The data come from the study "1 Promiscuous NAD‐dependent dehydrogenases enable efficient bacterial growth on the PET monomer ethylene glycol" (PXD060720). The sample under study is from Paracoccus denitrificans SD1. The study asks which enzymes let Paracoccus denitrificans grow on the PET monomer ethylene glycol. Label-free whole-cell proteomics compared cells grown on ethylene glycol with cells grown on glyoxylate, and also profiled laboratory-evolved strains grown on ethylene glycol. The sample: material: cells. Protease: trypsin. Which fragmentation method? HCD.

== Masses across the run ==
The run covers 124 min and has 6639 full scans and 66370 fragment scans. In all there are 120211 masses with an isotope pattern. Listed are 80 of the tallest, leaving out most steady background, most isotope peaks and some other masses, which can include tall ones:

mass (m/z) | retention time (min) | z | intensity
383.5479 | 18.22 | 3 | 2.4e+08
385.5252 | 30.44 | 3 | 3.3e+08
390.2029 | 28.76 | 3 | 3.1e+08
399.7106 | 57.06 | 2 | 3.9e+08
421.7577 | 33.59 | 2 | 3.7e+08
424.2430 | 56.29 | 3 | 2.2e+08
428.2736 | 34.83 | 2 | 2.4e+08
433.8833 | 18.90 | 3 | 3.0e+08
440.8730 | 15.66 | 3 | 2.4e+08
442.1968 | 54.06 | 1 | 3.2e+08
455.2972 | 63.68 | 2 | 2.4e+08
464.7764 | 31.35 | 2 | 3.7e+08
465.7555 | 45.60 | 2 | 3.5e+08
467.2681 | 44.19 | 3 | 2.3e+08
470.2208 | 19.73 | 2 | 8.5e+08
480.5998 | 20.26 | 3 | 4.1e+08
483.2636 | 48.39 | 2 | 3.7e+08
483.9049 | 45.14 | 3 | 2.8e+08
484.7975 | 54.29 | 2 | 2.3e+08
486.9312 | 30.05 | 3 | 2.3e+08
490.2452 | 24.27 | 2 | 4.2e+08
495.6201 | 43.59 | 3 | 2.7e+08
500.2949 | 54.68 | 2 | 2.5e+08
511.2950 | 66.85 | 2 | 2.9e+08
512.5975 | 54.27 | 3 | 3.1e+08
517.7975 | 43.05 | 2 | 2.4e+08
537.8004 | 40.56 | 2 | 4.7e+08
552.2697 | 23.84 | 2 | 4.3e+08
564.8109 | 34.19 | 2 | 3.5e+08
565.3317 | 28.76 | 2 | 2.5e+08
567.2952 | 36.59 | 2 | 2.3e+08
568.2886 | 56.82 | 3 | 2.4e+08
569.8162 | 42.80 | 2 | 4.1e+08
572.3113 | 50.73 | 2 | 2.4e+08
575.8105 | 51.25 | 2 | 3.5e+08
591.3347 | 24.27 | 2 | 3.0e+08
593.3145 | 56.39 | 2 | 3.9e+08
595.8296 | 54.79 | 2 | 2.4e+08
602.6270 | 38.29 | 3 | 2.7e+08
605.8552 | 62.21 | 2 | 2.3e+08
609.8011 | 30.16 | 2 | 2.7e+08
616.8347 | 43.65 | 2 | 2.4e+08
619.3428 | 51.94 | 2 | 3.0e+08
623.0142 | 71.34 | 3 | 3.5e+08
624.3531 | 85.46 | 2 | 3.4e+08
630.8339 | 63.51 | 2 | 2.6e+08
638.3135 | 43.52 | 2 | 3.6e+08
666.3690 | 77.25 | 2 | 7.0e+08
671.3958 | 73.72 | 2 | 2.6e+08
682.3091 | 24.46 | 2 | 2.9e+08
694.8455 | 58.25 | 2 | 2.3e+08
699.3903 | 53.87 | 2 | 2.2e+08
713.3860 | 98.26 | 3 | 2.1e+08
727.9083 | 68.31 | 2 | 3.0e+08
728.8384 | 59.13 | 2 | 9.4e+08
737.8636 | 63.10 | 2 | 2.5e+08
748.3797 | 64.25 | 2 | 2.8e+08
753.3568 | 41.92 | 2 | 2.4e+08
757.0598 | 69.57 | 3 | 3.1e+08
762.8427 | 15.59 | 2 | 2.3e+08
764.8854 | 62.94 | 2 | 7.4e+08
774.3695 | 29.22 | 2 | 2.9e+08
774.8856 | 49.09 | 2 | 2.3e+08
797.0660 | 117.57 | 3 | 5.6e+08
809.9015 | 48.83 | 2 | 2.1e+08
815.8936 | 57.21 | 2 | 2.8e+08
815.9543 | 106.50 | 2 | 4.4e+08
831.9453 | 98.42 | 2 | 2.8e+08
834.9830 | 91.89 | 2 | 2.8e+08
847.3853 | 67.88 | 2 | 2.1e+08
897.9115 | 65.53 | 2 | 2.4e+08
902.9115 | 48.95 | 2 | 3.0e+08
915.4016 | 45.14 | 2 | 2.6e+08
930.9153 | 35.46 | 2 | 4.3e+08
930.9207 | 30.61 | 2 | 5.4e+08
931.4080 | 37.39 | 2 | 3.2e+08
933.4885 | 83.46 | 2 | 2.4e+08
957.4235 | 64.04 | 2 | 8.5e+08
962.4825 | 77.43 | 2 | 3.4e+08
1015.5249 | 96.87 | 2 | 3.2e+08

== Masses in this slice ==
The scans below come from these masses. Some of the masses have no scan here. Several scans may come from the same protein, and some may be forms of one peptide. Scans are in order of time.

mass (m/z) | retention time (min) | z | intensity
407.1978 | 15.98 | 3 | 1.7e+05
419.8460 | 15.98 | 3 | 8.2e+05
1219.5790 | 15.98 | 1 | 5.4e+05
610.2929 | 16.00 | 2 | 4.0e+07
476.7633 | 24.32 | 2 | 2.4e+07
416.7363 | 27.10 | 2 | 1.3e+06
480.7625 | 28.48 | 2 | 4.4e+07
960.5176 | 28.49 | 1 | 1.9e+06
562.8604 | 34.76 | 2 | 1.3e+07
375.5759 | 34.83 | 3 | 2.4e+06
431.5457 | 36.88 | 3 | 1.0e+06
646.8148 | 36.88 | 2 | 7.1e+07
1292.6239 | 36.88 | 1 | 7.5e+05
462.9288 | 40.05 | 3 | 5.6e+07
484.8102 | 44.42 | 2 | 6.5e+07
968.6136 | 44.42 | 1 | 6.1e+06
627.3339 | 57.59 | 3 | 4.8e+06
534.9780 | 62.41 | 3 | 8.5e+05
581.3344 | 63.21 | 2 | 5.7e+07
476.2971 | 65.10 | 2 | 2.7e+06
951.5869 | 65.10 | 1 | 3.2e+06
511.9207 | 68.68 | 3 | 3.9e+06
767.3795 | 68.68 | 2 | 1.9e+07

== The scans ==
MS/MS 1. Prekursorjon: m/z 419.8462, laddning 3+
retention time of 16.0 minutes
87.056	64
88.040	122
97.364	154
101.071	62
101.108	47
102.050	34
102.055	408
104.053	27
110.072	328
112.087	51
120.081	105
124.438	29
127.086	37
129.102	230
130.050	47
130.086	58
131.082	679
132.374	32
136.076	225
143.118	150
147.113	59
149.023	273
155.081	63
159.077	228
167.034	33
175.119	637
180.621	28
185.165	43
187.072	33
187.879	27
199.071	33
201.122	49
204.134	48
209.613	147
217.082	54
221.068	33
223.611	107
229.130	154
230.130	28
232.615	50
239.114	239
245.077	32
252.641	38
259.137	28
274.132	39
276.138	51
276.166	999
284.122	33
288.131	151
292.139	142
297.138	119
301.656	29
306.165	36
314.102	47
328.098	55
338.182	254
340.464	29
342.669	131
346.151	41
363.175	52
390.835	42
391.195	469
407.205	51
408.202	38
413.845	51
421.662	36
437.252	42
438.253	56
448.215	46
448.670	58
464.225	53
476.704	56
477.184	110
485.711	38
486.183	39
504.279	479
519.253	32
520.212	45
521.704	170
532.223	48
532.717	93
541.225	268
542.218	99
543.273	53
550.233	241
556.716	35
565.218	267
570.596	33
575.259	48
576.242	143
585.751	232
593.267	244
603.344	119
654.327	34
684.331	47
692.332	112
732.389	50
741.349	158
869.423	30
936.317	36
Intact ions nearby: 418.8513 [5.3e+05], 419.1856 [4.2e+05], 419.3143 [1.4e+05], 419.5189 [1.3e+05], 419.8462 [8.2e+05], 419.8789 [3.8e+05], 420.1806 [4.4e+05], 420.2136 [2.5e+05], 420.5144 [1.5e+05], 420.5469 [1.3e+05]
First choice: SAEEAELQASGK and a calcium ion in place of two protons (+37.947 Da), position not fixed by the fragments
Confidence: toss-up, 60%
Other possibilities: none close
Ions assigned:
101.071,imm. Q
101.108,imm. K
102.055,imm. E
129.102,y(1)-H2O
130.086,y(1)-NH3
131.082,a(2)
147.113,y(1)
159.077,b(2)
204.134,y(2)
390.835,y(11) 3+
413.845,precursor-H2O 3+
476.704,y(9)-H2O 2+
485.711,y(9) 2+
541.225,y(10)-H2O 2+
550.233,y(10) 2+
585.751,y(11) 2+
603.344,y(6)
732.389,y(7)

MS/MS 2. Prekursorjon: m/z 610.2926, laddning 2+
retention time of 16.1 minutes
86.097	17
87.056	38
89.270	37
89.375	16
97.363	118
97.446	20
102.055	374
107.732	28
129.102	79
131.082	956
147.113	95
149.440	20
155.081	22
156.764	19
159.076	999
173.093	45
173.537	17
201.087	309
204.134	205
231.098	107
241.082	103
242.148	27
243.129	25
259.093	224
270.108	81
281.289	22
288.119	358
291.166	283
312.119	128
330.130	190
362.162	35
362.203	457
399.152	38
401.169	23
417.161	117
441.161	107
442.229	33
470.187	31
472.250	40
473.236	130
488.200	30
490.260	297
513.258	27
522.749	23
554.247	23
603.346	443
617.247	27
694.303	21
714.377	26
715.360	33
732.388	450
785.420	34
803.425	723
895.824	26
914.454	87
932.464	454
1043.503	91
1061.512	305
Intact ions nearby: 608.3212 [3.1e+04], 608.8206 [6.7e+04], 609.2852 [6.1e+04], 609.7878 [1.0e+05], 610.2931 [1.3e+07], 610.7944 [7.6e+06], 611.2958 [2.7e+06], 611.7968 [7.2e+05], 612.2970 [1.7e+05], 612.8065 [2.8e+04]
First choice: SAEEAELQASGK
Confidence: near certain, 99%
Other possibilities: none close
Ions assigned:
86.097,imm. L/I
102.055,imm. E
129.102,y(1)-H2O
131.082,a(2)
147.113,y(1)
159.076,b(2)
173.093,internal AE-CO
201.087,internal AE
204.134,y(2)
231.098,internal EE-CO
241.082,internal EE-H2O
242.148,internal LQ
259.093,internal EE
270.108,b(3)-H2O
288.119,b(3)
291.166,y(3)
312.119,internal AEE-H2O
330.130,internal AEE
362.203,y(4)
399.152,b(4)-H2O
401.169,internal AEEA
417.161,b(4)
442.229,internal AELQ
470.187,b(5)-H2O
472.250,y(5)-H2O
473.236,y(5)-NH3
488.200,b(5)
490.260,y(5)
522.749,y(10)-NH3 2+
603.346,y(6)
617.247,b(6)
714.377,y(7)-H2O
715.360,y(7)-NH3
732.388,y(7)
785.420,y(8)-H2O
803.425,y(8)
914.454,y(9)-H2O
932.464,y(9)
1043.503,y(10)-H2O
1061.512,y(10)

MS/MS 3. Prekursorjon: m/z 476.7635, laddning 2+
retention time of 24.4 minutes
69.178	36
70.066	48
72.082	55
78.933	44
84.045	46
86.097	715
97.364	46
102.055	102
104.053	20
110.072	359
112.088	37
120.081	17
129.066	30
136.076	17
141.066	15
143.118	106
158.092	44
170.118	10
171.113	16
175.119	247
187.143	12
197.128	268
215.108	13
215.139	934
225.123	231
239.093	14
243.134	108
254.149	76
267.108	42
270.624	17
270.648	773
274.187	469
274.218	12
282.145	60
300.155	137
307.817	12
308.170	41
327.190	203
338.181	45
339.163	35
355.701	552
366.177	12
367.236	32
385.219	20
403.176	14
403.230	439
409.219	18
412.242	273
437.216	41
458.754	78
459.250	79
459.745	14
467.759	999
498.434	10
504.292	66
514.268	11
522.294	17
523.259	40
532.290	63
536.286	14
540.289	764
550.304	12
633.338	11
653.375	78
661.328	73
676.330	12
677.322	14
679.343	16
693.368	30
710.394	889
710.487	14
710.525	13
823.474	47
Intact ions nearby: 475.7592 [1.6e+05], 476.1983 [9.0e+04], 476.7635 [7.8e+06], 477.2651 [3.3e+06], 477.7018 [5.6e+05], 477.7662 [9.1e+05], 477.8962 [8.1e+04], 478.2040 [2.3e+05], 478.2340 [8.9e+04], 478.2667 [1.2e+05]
First choice: ELGLHEVR
Confidence: near certain, 99%
Other possibilities: none close
Ions assigned:
72.082,imm. V
84.045,imm. E-H2O
86.097,imm. L/I
102.055,a(1)
110.072,imm. H
112.088,imm. R-NH3
143.118,internal LG-CO
158.092,y(1)-NH3
171.113,internal LG
175.119,y(1)
215.139,a(2)
225.123,b(2)-H2O
243.134,b(2)
267.108,internal HE
270.648,y(4) 2+
274.187,y(2)
282.145,b(3)-H2O
300.155,b(3)
308.170,internal GLH
327.190,y(5) 2+
355.701,y(6) 2+
366.177,internal HEV
385.219,y(3)-H2O
403.230,y(3)
412.242,y(7) 2+
437.216,internal GLHE
467.759,precursor-H2O 2+
523.259,y(4)-NH3
532.290,b(5)-H2O
540.289,y(4)
653.375,y(5)
661.328,b(6)-H2O
679.343,b(6)
693.368,y(6)-NH3
710.394,y(6)
823.474,y(7)

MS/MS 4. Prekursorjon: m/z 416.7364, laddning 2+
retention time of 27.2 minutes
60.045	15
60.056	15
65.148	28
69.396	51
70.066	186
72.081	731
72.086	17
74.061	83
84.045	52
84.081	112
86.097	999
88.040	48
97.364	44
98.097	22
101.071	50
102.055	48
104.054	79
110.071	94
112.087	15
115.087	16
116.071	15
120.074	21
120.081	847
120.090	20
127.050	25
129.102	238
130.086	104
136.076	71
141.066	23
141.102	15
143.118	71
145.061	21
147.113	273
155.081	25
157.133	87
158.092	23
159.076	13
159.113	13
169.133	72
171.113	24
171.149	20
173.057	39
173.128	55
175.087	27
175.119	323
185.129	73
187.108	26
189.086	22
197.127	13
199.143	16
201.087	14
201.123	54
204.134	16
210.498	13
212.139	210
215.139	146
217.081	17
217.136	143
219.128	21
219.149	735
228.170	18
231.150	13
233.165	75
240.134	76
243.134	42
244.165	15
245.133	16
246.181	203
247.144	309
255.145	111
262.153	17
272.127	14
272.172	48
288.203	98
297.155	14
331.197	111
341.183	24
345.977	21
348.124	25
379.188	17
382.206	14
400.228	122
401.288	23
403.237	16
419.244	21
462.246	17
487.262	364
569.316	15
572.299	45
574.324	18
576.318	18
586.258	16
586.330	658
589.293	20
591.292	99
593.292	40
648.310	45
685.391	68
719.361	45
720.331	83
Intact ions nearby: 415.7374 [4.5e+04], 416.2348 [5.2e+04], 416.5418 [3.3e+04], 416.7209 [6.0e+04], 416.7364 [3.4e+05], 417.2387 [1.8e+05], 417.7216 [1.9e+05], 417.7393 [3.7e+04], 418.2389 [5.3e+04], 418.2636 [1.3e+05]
First choice: FVVSGAPR
Confidence: near certain, 99%
Other possibilities: none close
Ions assigned:
60.045,imm. S
70.066,imm. P
72.081,imm. V
112.087,imm. R-NH3
120.081,imm. F
127.050,internal SG-H2O
145.061,internal SG
158.092,y(1)-NH3
159.113,internal VS-CO
171.149,internal VV-CO
175.119,y(1)
187.108,internal VS
199.143,internal VV
219.149,a(2)
247.144,b(2)
255.145,y(2)-NH3
272.172,y(2)
400.228,y(4)
487.262,y(5)
586.330,y(6)
685.391,y(7)

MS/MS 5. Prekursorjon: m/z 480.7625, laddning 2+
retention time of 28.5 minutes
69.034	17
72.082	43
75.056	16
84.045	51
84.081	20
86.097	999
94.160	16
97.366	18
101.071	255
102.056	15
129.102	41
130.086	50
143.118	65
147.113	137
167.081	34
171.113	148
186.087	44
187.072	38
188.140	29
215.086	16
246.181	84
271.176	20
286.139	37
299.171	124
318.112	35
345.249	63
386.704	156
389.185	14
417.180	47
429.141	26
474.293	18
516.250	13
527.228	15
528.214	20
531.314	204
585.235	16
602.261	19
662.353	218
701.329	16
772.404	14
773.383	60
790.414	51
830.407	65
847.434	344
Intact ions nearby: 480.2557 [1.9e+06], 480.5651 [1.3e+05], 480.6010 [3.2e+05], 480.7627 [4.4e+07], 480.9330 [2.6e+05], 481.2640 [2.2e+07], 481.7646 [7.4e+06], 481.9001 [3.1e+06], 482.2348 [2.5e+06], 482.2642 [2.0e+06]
First choice: LGQMGEVVK
Confidence: near certain, 99%
Other possibilities: none close
Ions assigned:
72.082,imm. V
84.045,imm. E-H2O
84.081,imm. K-NH3
86.097,imm. L/I
101.071,imm. Q
102.056,imm. E
129.102,y(1)-H2O
130.086,y(1)-NH3
143.118,a(2)
147.113,y(1)
171.113,b(2)
186.087,internal GQ
187.072,internal GE
246.181,y(2)
271.176,a(3)
286.139,internal GEV
299.171,b(3)
318.112,internal MGE
345.249,y(3)
386.704,y(7)-H2O 2+
417.180,internal MGEV
474.293,y(4)
531.314,y(5)
662.353,y(6)
772.404,y(7)-H2O
773.383,y(7)-NH3
790.414,y(7)
830.407,y(8)-NH3
847.434,y(8)

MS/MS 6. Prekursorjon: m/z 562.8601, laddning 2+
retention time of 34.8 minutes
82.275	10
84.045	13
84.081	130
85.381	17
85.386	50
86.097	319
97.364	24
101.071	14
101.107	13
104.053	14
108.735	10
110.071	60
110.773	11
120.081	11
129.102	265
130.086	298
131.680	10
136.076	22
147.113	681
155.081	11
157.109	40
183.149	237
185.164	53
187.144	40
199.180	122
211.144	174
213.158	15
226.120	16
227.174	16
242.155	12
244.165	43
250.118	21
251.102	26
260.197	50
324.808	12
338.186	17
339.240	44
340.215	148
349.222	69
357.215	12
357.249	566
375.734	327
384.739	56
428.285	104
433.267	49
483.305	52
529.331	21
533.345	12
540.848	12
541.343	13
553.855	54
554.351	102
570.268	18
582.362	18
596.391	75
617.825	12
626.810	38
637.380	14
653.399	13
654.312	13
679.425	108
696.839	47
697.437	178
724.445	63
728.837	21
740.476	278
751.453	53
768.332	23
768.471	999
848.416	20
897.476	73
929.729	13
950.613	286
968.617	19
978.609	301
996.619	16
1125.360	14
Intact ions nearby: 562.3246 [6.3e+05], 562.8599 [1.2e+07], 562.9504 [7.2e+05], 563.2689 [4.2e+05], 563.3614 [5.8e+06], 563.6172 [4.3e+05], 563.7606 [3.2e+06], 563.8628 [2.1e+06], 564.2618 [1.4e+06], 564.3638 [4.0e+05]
First choice: RQVVLTAPIK
Confidence: near certain, 99%
Other possibilities: none close
Ions assigned:
84.045,imm. Q-NH3
84.081,imm. K-NH3
86.097,imm. L/I
101.071,imm. Q
101.107,imm. K
129.102,y(1)-H2O
130.086,y(1)-NH3
147.113,y(1)
183.149,internal PI-CO
185.164,internal VL-CO
211.144,internal PI
213.158,internal VL
260.197,y(2)
339.240,y(3)-H2O
340.215,b(6)-H2O 2+
349.222,b(6) 2+
357.249,y(3)
375.734,b(7)-H2O 2+
384.739,b(7) 2+
428.285,y(4)
433.267,b(8) 2+
483.305,b(4)
529.331,y(5)
553.855,precursor-H2O 2+
554.351,precursor-NH3 2+
596.391,b(5)
679.425,b(6)-H2O
697.437,b(6)
740.476,a(7)
751.453,b(7)-NH3
768.471,b(7)
950.613,y(9)-H2O
968.617,y(9)
978.609,b(9)

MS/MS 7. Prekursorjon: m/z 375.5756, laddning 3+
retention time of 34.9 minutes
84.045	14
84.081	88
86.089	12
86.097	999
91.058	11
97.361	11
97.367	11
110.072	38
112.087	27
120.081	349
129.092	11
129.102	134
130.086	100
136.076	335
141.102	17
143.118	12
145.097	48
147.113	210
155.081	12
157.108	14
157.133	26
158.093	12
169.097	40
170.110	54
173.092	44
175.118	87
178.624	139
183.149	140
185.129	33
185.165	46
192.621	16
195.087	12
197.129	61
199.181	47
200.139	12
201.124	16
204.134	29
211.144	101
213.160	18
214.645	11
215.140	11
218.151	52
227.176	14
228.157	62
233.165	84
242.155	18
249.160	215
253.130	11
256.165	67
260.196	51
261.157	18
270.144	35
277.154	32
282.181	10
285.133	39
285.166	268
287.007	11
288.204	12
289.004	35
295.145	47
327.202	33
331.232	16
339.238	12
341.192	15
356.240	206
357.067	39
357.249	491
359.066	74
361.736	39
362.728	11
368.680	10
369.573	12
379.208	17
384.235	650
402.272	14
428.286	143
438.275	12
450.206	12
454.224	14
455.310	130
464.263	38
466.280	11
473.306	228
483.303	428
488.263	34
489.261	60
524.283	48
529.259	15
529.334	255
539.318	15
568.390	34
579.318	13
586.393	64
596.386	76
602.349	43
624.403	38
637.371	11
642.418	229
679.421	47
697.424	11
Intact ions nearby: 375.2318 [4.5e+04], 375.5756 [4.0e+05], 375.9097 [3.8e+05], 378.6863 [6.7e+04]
Same neutral mass as scan 6, at another charge and at about the same time. The peaks in common include that scan's b(4), b(5), y(1), y(2), y(3), y(4) and y(5).
First choice: RQVVLTAPIK
Confidence: near certain, 99%
Other possibilities: none close
Ions assigned:
84.045,imm. Q-NH3
84.081,imm. K-NH3
86.097,imm. L/I
112.087,imm. R-NH3
129.102,y(1)-H2O
130.086,y(1)-NH3
141.102,internal AP-CO
145.097,internal TA-CO
147.113,y(1)
155.081,internal TA-H2O
169.097,internal AP
173.092,internal TA
183.149,internal PI-CO
185.165,internal VL-CO
192.621,b(3) 2+
197.129,internal LT-H2O
211.144,internal PI
213.160,internal VL
214.645,y(4) 2+
215.140,internal LT
242.155,b(4) 2+
256.165,y(5)-H2O 2+
260.196,y(2)
270.144,internal TAP
282.181,internal API
285.166,b(2)
327.202,internal QVV
339.238,y(3)-H2O
356.240,a(3)
357.249,y(3)
369.573,precursor-H2O 3+
384.235,b(3)
428.286,y(4)
455.310,a(4)
466.280,b(4)-NH3
483.303,b(4)
529.334,y(5)
568.390,a(5)
596.386,b(5)
624.403,y(6)-H2O
642.418,y(6)
679.421,b(6)-H2O

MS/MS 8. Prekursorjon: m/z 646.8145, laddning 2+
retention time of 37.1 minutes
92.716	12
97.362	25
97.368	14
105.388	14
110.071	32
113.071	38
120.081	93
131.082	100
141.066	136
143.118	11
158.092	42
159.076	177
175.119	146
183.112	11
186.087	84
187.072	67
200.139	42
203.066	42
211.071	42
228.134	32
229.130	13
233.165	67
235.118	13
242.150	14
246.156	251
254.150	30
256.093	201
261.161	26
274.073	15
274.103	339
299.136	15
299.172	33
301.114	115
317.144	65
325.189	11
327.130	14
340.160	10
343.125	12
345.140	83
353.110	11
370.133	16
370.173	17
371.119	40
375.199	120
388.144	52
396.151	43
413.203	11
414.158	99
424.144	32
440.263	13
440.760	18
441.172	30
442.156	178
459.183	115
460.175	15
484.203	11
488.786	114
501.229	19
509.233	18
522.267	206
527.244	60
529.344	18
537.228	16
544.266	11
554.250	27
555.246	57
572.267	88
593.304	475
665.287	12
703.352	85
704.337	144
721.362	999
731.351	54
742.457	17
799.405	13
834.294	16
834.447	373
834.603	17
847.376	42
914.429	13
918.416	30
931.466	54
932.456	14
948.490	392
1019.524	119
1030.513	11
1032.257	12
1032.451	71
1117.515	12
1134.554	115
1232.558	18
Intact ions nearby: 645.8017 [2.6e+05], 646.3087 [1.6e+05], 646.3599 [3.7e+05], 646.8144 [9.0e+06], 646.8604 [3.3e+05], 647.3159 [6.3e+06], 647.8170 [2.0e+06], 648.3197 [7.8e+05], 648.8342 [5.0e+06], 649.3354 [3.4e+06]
First choice: ASDANIQAFEAR
Confidence: near certain, 99%
Other possibilities: none close
Ions assigned:
120.081,imm. F
131.082,a(2)
141.066,b(2)-H2O
158.092,y(1)-NH3
159.076,b(2)
175.119,y(1)
186.087,internal AN
187.072,internal DA
200.139,internal NI-CO
203.066,internal SD
228.134,internal NI
229.130,y(2)-NH3
242.150,internal IQ
246.156,y(2)
256.093,b(3)-H2O
274.103,b(3)
299.172,internal ANI
301.114,internal DAN
317.144,a(4)
327.130,b(4)-H2O
345.140,b(4)
375.199,y(3)
388.144,internal SDAN
441.172,b(5)-H2O
442.156,b(5)-NH3
459.183,b(5)
522.267,y(4)
555.246,b(6)-NH3
572.267,b(6)
593.304,y(5)
703.352,y(6)-H2O
704.337,y(6)-NH3
721.362,y(6)
834.447,y(7)
931.466,y(8)-NH3
948.490,y(8)
1019.524,y(9)
1134.554,y(10)

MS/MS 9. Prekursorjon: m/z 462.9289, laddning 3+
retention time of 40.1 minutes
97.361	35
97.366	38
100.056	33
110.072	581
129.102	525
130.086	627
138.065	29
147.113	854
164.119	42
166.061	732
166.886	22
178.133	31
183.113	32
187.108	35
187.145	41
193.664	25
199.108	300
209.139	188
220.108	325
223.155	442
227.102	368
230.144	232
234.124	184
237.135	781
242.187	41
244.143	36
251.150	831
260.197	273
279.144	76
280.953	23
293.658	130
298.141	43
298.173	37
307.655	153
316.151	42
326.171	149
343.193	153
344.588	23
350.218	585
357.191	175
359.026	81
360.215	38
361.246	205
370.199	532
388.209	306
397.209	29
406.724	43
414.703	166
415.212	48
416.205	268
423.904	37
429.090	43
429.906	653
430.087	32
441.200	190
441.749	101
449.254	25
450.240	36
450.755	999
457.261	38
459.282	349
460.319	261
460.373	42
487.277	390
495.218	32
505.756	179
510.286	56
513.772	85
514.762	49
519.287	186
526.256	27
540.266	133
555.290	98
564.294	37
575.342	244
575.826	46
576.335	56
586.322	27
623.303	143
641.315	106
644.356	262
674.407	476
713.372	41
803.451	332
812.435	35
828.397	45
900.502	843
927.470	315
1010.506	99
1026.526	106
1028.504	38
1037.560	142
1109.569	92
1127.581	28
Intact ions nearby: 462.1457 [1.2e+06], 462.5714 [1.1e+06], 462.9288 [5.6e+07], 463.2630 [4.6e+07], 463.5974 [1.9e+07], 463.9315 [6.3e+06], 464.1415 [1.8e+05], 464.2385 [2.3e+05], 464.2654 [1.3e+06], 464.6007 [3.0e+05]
First choice: VHLHPEVDVTIK
Confidence: near certain, 99%
Other possibilities: none close
Ions assigned:
110.072,imm. H
129.102,y(1)-H2O
130.086,y(1)-NH3
147.113,y(1)
199.108,internal PE-CO
209.139,a(2)
223.155,internal HL-CO
227.102,internal PE
237.135,b(2)
242.187,y(2)-H2O
244.143,b(4) 2+
251.150,internal HL
260.197,y(2)
298.141,internal DVT-H2O
316.151,internal DVT
326.171,internal PEV
350.218,b(3)
357.191,b(6) 2+
361.246,y(3)
388.209,internal HLH
406.724,b(7) 2+
429.906,y(11) 3+
441.200,internal PEVD
441.749,y(8)-H2O 2+
450.755,y(8) 2+
459.282,a(4)
487.277,b(4)
513.772,b(9) 2+
519.287,y(9) 2+
540.266,internal PEVDV
555.290,b(10)-H2O 2+
564.294,b(10) 2+
575.342,y(5)
575.826,y(10) 2+
641.315,internal PEVDVT
644.356,y(11) 2+
674.407,y(6)
713.372,b(6)
803.451,y(7)
812.435,b(7)
900.502,y(8)
927.470,b(8)
1026.526,b(9)
1037.560,y(9)
1109.569,b(10)-H2O
1127.581,b(10)

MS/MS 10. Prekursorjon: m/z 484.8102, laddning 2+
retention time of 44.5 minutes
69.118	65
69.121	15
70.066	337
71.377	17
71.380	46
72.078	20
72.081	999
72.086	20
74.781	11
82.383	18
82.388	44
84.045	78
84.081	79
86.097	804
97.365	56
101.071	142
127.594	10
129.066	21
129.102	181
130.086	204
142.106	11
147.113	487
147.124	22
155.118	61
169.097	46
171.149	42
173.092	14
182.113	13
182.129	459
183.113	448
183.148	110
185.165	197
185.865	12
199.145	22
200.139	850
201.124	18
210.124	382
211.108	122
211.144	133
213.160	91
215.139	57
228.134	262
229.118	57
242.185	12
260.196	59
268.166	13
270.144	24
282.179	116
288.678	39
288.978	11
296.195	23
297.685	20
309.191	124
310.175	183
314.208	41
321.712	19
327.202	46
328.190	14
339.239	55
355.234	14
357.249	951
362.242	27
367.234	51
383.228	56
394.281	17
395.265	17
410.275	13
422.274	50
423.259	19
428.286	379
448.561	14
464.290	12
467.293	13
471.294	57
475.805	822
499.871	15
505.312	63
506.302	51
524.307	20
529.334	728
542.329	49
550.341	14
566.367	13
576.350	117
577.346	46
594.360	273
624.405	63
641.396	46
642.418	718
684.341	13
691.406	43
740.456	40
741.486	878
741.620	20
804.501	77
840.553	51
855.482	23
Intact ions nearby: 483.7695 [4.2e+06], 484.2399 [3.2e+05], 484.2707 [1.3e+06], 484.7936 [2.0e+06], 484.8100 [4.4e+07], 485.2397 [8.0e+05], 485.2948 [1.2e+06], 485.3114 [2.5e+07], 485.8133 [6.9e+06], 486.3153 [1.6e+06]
Compared with scan 7, this peptide measures about 156.10 Da lighter. Shared peaks include that scan's y(1), y(2), y(3), y(4), y(5) and y(6). Moved by the same mass: scan 7's b(3) to 228.134 (b(2) here), b(4) to 327.202 (b(3) here).
First choice: QVVLTAPIK
Confidence: near certain, 99%
Other possibilities: none close
Ions assigned:
70.066,imm. P
72.081,imm. V
84.045,imm. Q-NH3
84.081,imm. K-NH3
86.097,imm. L/I
101.071,a(1)
129.102,y(1)-H2O
130.086,y(1)-NH3
147.113,y(1)
169.097,internal AP
171.149,internal VV-CO
173.092,internal TA
183.148,internal PI-CO
185.165,internal VL-CO
199.145,internal VV
200.139,a(2)
210.124,b(2)-H2O
211.108,b(2)-NH3
211.144,internal PI
213.160,internal VL
215.139,internal LT
228.134,b(2)
242.185,y(2)-H2O
260.196,y(2)
270.144,internal TAP
282.179,internal API
296.195,internal VLT-H2O
309.191,b(3)-H2O
310.175,b(3)-NH3
314.208,internal VLT
321.712,y(6) 2+
327.202,b(3)
339.239,y(3)-H2O
357.249,y(3)
362.242,y(7)-H2O 2+
383.228,internal LTAP
410.275,y(4)-H2O
422.274,b(4)-H2O
423.259,b(4)-NH3
428.286,y(4)
475.805,precursor-H2O 2+
524.307,b(5)-NH3
529.334,y(5)
594.360,b(6)-H2O
624.405,y(6)-H2O
642.418,y(6)
741.486,y(7)
804.501,b(8)-H2O
840.553,y(8)

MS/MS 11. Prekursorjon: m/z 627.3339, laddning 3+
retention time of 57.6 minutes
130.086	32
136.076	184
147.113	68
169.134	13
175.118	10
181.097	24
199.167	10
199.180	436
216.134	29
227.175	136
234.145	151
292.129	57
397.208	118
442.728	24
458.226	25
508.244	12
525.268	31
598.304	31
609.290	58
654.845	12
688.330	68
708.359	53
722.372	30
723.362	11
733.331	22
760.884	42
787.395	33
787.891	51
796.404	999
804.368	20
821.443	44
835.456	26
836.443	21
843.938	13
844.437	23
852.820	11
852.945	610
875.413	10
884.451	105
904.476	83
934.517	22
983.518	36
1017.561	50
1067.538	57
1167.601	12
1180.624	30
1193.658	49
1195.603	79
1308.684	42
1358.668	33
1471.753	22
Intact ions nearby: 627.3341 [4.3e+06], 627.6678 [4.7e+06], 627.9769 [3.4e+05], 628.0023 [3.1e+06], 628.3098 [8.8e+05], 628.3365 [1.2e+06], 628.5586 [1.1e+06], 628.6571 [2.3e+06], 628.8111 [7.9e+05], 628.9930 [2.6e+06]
First choice: unidentified

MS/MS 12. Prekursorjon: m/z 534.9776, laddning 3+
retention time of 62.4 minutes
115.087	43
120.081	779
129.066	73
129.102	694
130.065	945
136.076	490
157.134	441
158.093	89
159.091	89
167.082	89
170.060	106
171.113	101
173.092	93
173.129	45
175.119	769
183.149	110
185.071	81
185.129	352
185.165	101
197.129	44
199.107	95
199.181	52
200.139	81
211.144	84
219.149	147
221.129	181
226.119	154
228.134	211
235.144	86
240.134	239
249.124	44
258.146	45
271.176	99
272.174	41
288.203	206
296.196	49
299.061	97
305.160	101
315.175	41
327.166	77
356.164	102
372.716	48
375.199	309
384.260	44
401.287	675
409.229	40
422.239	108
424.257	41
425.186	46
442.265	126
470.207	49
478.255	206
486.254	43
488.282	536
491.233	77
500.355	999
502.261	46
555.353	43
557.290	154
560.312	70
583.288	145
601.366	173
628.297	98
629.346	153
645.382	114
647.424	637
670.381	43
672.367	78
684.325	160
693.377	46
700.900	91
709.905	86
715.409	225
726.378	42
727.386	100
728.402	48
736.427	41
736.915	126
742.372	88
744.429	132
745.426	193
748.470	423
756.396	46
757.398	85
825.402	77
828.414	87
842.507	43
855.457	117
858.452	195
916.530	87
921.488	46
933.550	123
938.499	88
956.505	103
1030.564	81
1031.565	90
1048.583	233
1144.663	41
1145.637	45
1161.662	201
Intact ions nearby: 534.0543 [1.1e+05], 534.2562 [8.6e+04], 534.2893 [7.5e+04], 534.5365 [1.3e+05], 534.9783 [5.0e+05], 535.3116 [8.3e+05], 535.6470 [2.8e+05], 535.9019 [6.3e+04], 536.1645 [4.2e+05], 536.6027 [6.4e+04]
First choice: IAEKLDGQTFVIIR
Confidence: near certain, 99%
Other possibilities: none close
Ions assigned:
120.081,imm. F
157.134,a(2)
158.093,y(1)-NH3
175.119,y(1)
185.129,b(2)
221.129,internal TF-CO
240.134,internal EK-H2O
249.124,internal TF
258.146,internal EK
271.176,y(2)-NH3
288.203,y(2)
384.260,y(3)-NH3
401.287,y(3)
424.257,b(4)-H2O
442.265,b(4)
486.254,internal EKLD
500.355,y(4)
555.353,b(5)
645.382,y(11) 2+
647.424,y(5)
670.381,b(6)
700.900,y(12)-H2O 2+
709.905,y(12) 2+
736.915,y(13)-NH3 2+
745.426,y(13) 2+
748.470,y(6)
855.457,b(8)
916.530,y(8)-NH3
933.550,y(8)
938.499,b(9)-H2O
956.505,b(9)
1030.564,y(9)-H2O
1031.565,y(9)-H2O M+1
1048.583,y(9)
1161.662,y(10)

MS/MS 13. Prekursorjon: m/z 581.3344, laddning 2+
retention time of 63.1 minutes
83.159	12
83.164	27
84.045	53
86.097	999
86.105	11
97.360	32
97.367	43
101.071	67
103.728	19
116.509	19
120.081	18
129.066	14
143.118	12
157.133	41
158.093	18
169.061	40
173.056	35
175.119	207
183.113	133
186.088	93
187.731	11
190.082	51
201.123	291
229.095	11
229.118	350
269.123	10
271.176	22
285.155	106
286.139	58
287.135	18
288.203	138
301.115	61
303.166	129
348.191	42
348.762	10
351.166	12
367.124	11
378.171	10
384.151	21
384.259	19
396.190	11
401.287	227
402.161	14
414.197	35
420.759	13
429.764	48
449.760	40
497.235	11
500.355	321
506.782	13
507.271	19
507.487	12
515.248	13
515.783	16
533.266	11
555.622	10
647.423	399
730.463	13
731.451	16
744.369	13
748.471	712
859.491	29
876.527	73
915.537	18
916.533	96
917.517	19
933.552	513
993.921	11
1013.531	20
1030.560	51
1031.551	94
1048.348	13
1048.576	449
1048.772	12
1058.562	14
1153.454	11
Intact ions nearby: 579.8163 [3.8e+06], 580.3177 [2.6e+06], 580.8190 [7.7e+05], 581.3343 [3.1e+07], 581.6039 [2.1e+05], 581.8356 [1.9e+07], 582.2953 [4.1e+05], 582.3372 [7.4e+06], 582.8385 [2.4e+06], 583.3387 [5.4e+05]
Against scan 12, this peptide measures about 441.26 Da lighter. Recurring here: scan 12's y(1), y(2), y(3), y(4), y(5), y(6), y(8) and y(9). Moved by the same mass: scan 12's b(6) to 229.118 (b(2) here), b(8) to 414.197 (b(4) here), b(9) to 515.248 (b(5) here).
First choice: LDGQTFVIIR
Confidence: near certain, 99%
Other possibilities: none close
Ions assigned:
84.045,imm. Q-NH3
86.097,imm. L/I
101.071,imm. Q
120.081,imm. F
158.093,y(1)-NH3
173.056,internal DG
175.119,y(1)
186.088,internal GQ
201.123,a(2)
229.118,b(2)
269.123,internal GQT-H2O
271.176,y(2)-NH3
286.139,b(3)
287.135,internal GQT
288.203,y(2)
301.115,internal DGQ
348.191,internal TFV
384.259,y(3)-NH3
396.190,b(4)-H2O
401.287,y(3)
402.161,internal DGQT
414.197,b(4)
429.764,y(7)-H2O 2+
497.235,b(5)-H2O
500.355,y(4)
515.248,b(5)
515.783,y(9)-H2O 2+
647.423,y(5)
730.463,y(6)-H2O
731.451,y(6)-NH3
748.471,y(6)
876.527,y(7)
915.537,y(8)-H2O
933.552,y(8)
1030.560,y(9)-H2O
1031.551,y(9)-NH3
1048.576,y(9)

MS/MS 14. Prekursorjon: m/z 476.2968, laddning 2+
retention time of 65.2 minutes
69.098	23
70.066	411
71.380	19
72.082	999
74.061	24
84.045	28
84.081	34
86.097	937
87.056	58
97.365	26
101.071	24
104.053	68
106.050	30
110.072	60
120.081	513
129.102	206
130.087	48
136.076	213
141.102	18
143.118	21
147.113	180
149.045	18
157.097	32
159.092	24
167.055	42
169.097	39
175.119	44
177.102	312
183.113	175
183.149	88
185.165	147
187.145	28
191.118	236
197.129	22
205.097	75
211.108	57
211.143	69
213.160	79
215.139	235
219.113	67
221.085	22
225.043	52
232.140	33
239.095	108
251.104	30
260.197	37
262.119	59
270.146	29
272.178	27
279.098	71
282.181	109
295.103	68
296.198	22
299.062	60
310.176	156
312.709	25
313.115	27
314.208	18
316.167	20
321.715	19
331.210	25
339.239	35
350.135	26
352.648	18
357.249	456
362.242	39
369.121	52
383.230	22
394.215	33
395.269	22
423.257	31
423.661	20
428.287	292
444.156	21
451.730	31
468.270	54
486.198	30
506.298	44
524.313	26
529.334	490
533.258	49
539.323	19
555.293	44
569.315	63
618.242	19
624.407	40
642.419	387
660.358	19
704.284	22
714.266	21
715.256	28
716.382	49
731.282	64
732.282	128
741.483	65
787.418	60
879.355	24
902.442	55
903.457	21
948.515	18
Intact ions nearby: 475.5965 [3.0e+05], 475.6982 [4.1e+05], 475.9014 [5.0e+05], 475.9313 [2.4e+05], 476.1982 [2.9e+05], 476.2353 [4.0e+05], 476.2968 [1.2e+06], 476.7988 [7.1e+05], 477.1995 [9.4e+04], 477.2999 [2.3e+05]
Compared with scan 10, this peptide measures about 17.03 Da lighter. Shared peaks include that scan's y(1), y(2), y(3), y(4), y(5), y(6), y(6) 2+ and y(7). Moved by the same mass: that scan's b(2) to 211.108, b(3) to 310.176.
First choice: [Gln->pyro-Glu]-QVVLTAPIK
Confidence: near certain, 99%
Other possibilities: none close
Ions assigned:
70.066,imm. P
72.082,imm. V
74.061,imm. T
84.045,a(1)
84.081,imm. K-NH3
86.097,imm. L/I
101.071,imm. Q
129.102,y(1)-H2O
130.087,y(1)-NH3
141.102,internal AP-CO
147.113,y(1)
169.097,internal AP
183.113,a(2)
183.149,internal PI-CO
185.165,internal VL-CO
187.145,internal LT-CO
197.129,internal LT-H2O
211.108,b(2)
211.143,internal PI
213.160,internal VL
215.139,internal LT
260.197,y(2)
270.146,internal TAP
282.181,a(3)
296.198,internal VLT-H2O
310.176,b(3)
312.709,y(6)-H2O 2+
314.208,internal VLT
321.715,y(6) 2+
339.239,y(3)-H2O
357.249,y(3)
362.242,y(7)-H2O 2+
383.230,internal LTAP
423.257,b(4)
428.287,y(4)
506.298,b(5)-H2O
524.313,b(5)
529.334,y(5)
624.407,y(6)-H2O
642.419,y(6)
741.483,y(7)
Probable co-eluting peptide: GFGVYDAFTHVGR [z=3] - y(1) 175.119, b(2) 205.097, y(2) 232.140, b(3) 262.119, y(3) 331.210, y(4) 468.270, y(5) 569.315, y(6) 716.382, y(7) 787.418, y(8) 902.442

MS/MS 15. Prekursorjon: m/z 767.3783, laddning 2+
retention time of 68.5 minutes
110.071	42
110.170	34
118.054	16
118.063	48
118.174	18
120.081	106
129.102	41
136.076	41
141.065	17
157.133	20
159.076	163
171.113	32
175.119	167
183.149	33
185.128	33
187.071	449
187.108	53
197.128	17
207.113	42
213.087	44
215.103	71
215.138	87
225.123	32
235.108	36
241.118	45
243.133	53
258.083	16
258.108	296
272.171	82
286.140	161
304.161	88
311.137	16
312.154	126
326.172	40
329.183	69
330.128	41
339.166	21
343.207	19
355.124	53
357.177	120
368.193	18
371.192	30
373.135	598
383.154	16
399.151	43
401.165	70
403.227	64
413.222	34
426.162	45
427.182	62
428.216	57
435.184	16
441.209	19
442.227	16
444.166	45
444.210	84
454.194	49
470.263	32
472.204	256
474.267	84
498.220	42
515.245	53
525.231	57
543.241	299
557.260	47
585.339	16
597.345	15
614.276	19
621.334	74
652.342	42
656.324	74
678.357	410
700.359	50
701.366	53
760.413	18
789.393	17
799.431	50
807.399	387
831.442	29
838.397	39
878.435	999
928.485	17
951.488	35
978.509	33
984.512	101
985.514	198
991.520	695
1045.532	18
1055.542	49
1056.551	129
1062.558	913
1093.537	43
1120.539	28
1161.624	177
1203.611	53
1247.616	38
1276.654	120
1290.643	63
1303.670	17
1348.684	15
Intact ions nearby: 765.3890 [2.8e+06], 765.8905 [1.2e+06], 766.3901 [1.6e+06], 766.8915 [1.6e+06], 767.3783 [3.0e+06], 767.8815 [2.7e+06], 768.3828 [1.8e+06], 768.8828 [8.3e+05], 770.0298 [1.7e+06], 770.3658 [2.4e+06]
First choice: DAADVAIAEGFAVER
Confidence: near certain, 99%
Other possibilities: none close
Ions assigned:
120.081,imm. F
157.133,internal AI-CO
159.076,a(2)
171.113,internal VA
175.119,y(1)
185.128,internal AI
187.071,b(2)
187.108,internal DV-CO
215.103,internal DV
258.108,b(3)
286.140,internal ADV
304.161,y(2)
355.124,b(4)-H2O
357.177,internal AADV
371.192,internal IAEG
373.135,b(4)
403.227,y(3)
444.210,a(5)
454.194,b(5)-H2O
472.204,b(5)
474.267,y(4)
515.245,a(6)
525.231,b(6)-H2O
543.241,b(6)
621.334,y(5)
656.324,b(7)
678.357,y(6)
789.393,y(7)-H2O
807.399,y(7)
838.397,b(9)-H2O
878.435,y(8)
991.520,y(9)
1045.532,y(10)-NH3
1062.558,y(10)
1161.624,y(11)
1276.654,y(12)

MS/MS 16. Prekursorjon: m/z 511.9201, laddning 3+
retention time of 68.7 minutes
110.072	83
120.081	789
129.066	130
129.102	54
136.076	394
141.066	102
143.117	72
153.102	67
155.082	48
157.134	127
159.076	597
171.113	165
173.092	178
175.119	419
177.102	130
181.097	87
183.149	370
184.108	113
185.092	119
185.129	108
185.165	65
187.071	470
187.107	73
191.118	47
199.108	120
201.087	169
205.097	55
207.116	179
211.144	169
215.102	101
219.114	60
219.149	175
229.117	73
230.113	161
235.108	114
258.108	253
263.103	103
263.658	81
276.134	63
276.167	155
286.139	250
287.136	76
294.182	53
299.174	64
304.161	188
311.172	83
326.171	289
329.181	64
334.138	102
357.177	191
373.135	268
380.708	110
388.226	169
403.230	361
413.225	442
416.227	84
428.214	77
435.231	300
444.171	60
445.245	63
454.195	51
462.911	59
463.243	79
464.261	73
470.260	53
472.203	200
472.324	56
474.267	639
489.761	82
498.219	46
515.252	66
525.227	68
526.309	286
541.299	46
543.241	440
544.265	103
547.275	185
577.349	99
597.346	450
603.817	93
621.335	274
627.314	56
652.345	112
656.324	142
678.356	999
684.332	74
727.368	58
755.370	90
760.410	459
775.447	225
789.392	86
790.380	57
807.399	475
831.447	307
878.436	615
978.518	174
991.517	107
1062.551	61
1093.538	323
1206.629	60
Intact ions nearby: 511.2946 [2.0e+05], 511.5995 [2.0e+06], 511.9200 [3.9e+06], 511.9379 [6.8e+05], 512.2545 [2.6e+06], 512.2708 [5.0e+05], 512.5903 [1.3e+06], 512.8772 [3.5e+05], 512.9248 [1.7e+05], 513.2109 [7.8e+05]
Same neutral mass as scan 15, in a different charge state and at about the same time. Recurring here: that scan's y(3), y(4), y(5), y(6), y(7), y(8), y(9) and y(10).
First choice: DAADVAIAEGFAVER
Confidence: very likely, 90%
Other possibilities: none close
Ions assigned:
120.081,imm. F
143.117,internal VA-CO
157.134,internal AI-CO
159.076,a(2)
171.113,internal VA
173.092,internal AE-CO
175.119,y(1)
177.102,internal GF-CO
185.129,internal AI
187.071,b(2)
187.107,internal DV-CO
191.118,internal FA-CO
201.087,internal AE
205.097,internal GF
215.102,internal DV
219.114,internal FA
229.117,internal VE
230.113,a(3)
258.108,b(3)
276.134,internal GFA
286.139,internal ADV
287.136,y(2)-NH3
304.161,y(2)
311.172,y(5) 2+
334.138,internal EGF
357.177,internal AADV
373.135,b(4)
403.230,y(3)
454.195,b(5)-H2O
472.203,b(5)
474.267,y(4)
525.227,b(6)-H2O
543.241,b(6)
621.335,y(5)
656.324,b(7)
678.356,y(6)
727.368,b(8)
789.392,y(7)-H2O
807.399,y(7)
878.436,y(8)
991.517,y(9)
1062.551,y(10)
Probable co-eluting peptide: GATPLDFAYAIHTR [z=3] - b(2) 129.066, y(2) 276.167, y(3) 413.225, y(4) 526.309, y(5) 597.346, y(6) 760.410, y(7) 831.447, y(8) 978.518, y(9) 1093.538, y(10) 1206.629

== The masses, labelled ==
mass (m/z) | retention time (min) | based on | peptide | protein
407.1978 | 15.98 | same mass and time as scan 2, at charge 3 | SAEEAELQASGK | rplI
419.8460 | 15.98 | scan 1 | SAEEAELQASGK + a calcium ion in place of two protons (+37.947 Da) (site open) (uncertain) | rplI, if the peptide is right
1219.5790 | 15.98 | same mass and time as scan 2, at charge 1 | SAEEAELQASGK | rplI
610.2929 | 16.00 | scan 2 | SAEEAELQASGK | rplI
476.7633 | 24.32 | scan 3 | ELGLHEVR | rplI
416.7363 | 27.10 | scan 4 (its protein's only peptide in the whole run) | FVVSGAPR | Peptidase C24, Calicivirus polyprotein ORF 1 (A1B6R4) (rests on one peptide)
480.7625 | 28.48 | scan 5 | LGQMGEVVK | rplI
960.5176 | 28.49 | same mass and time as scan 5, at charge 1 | LGQMGEVVK | rplI
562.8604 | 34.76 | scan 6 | RQVVLTAPIK | rplI
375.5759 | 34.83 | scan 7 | RQVVLTAPIK | rplI
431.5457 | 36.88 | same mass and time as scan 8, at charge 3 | ASDANIQAFEAR | rplI
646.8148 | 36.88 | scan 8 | ASDANIQAFEAR | rplI
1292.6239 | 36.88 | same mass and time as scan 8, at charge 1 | ASDANIQAFEAR | rplI
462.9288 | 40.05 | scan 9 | VHLHPEVDVTIK | rplI
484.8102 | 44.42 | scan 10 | QVVLTAPIK | rplI
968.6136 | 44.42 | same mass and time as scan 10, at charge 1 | QVVLTAPIK | rplI
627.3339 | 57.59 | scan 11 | unknown | -
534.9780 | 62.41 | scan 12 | IAEKLDGQTFVIIR | rplI
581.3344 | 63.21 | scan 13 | LDGQTFVIIR | rplI
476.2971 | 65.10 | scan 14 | [Gln->pyro-Glu]-QVVLTAPIK | rplI
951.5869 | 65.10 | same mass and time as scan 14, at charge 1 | [Gln->pyro-Glu]-QVVLTAPIK | rplI
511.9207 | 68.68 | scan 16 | DAADVAIAEGFAVER | rplI
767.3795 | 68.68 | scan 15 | DAADVAIAEGFAVER | rplI

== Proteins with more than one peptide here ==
- Scans 2, 3, 5, 6, 7, 8, 9, 10, 12, 13, 14, 15 and 16: 10 peptides of Large ribosomal subunit protein bL9 (rplI, A1B0F6). These scans cover residues 12-20, 39-50, 68-81, 97-141 and 147-158 of its 194 residues. Scan 1 may belong here too.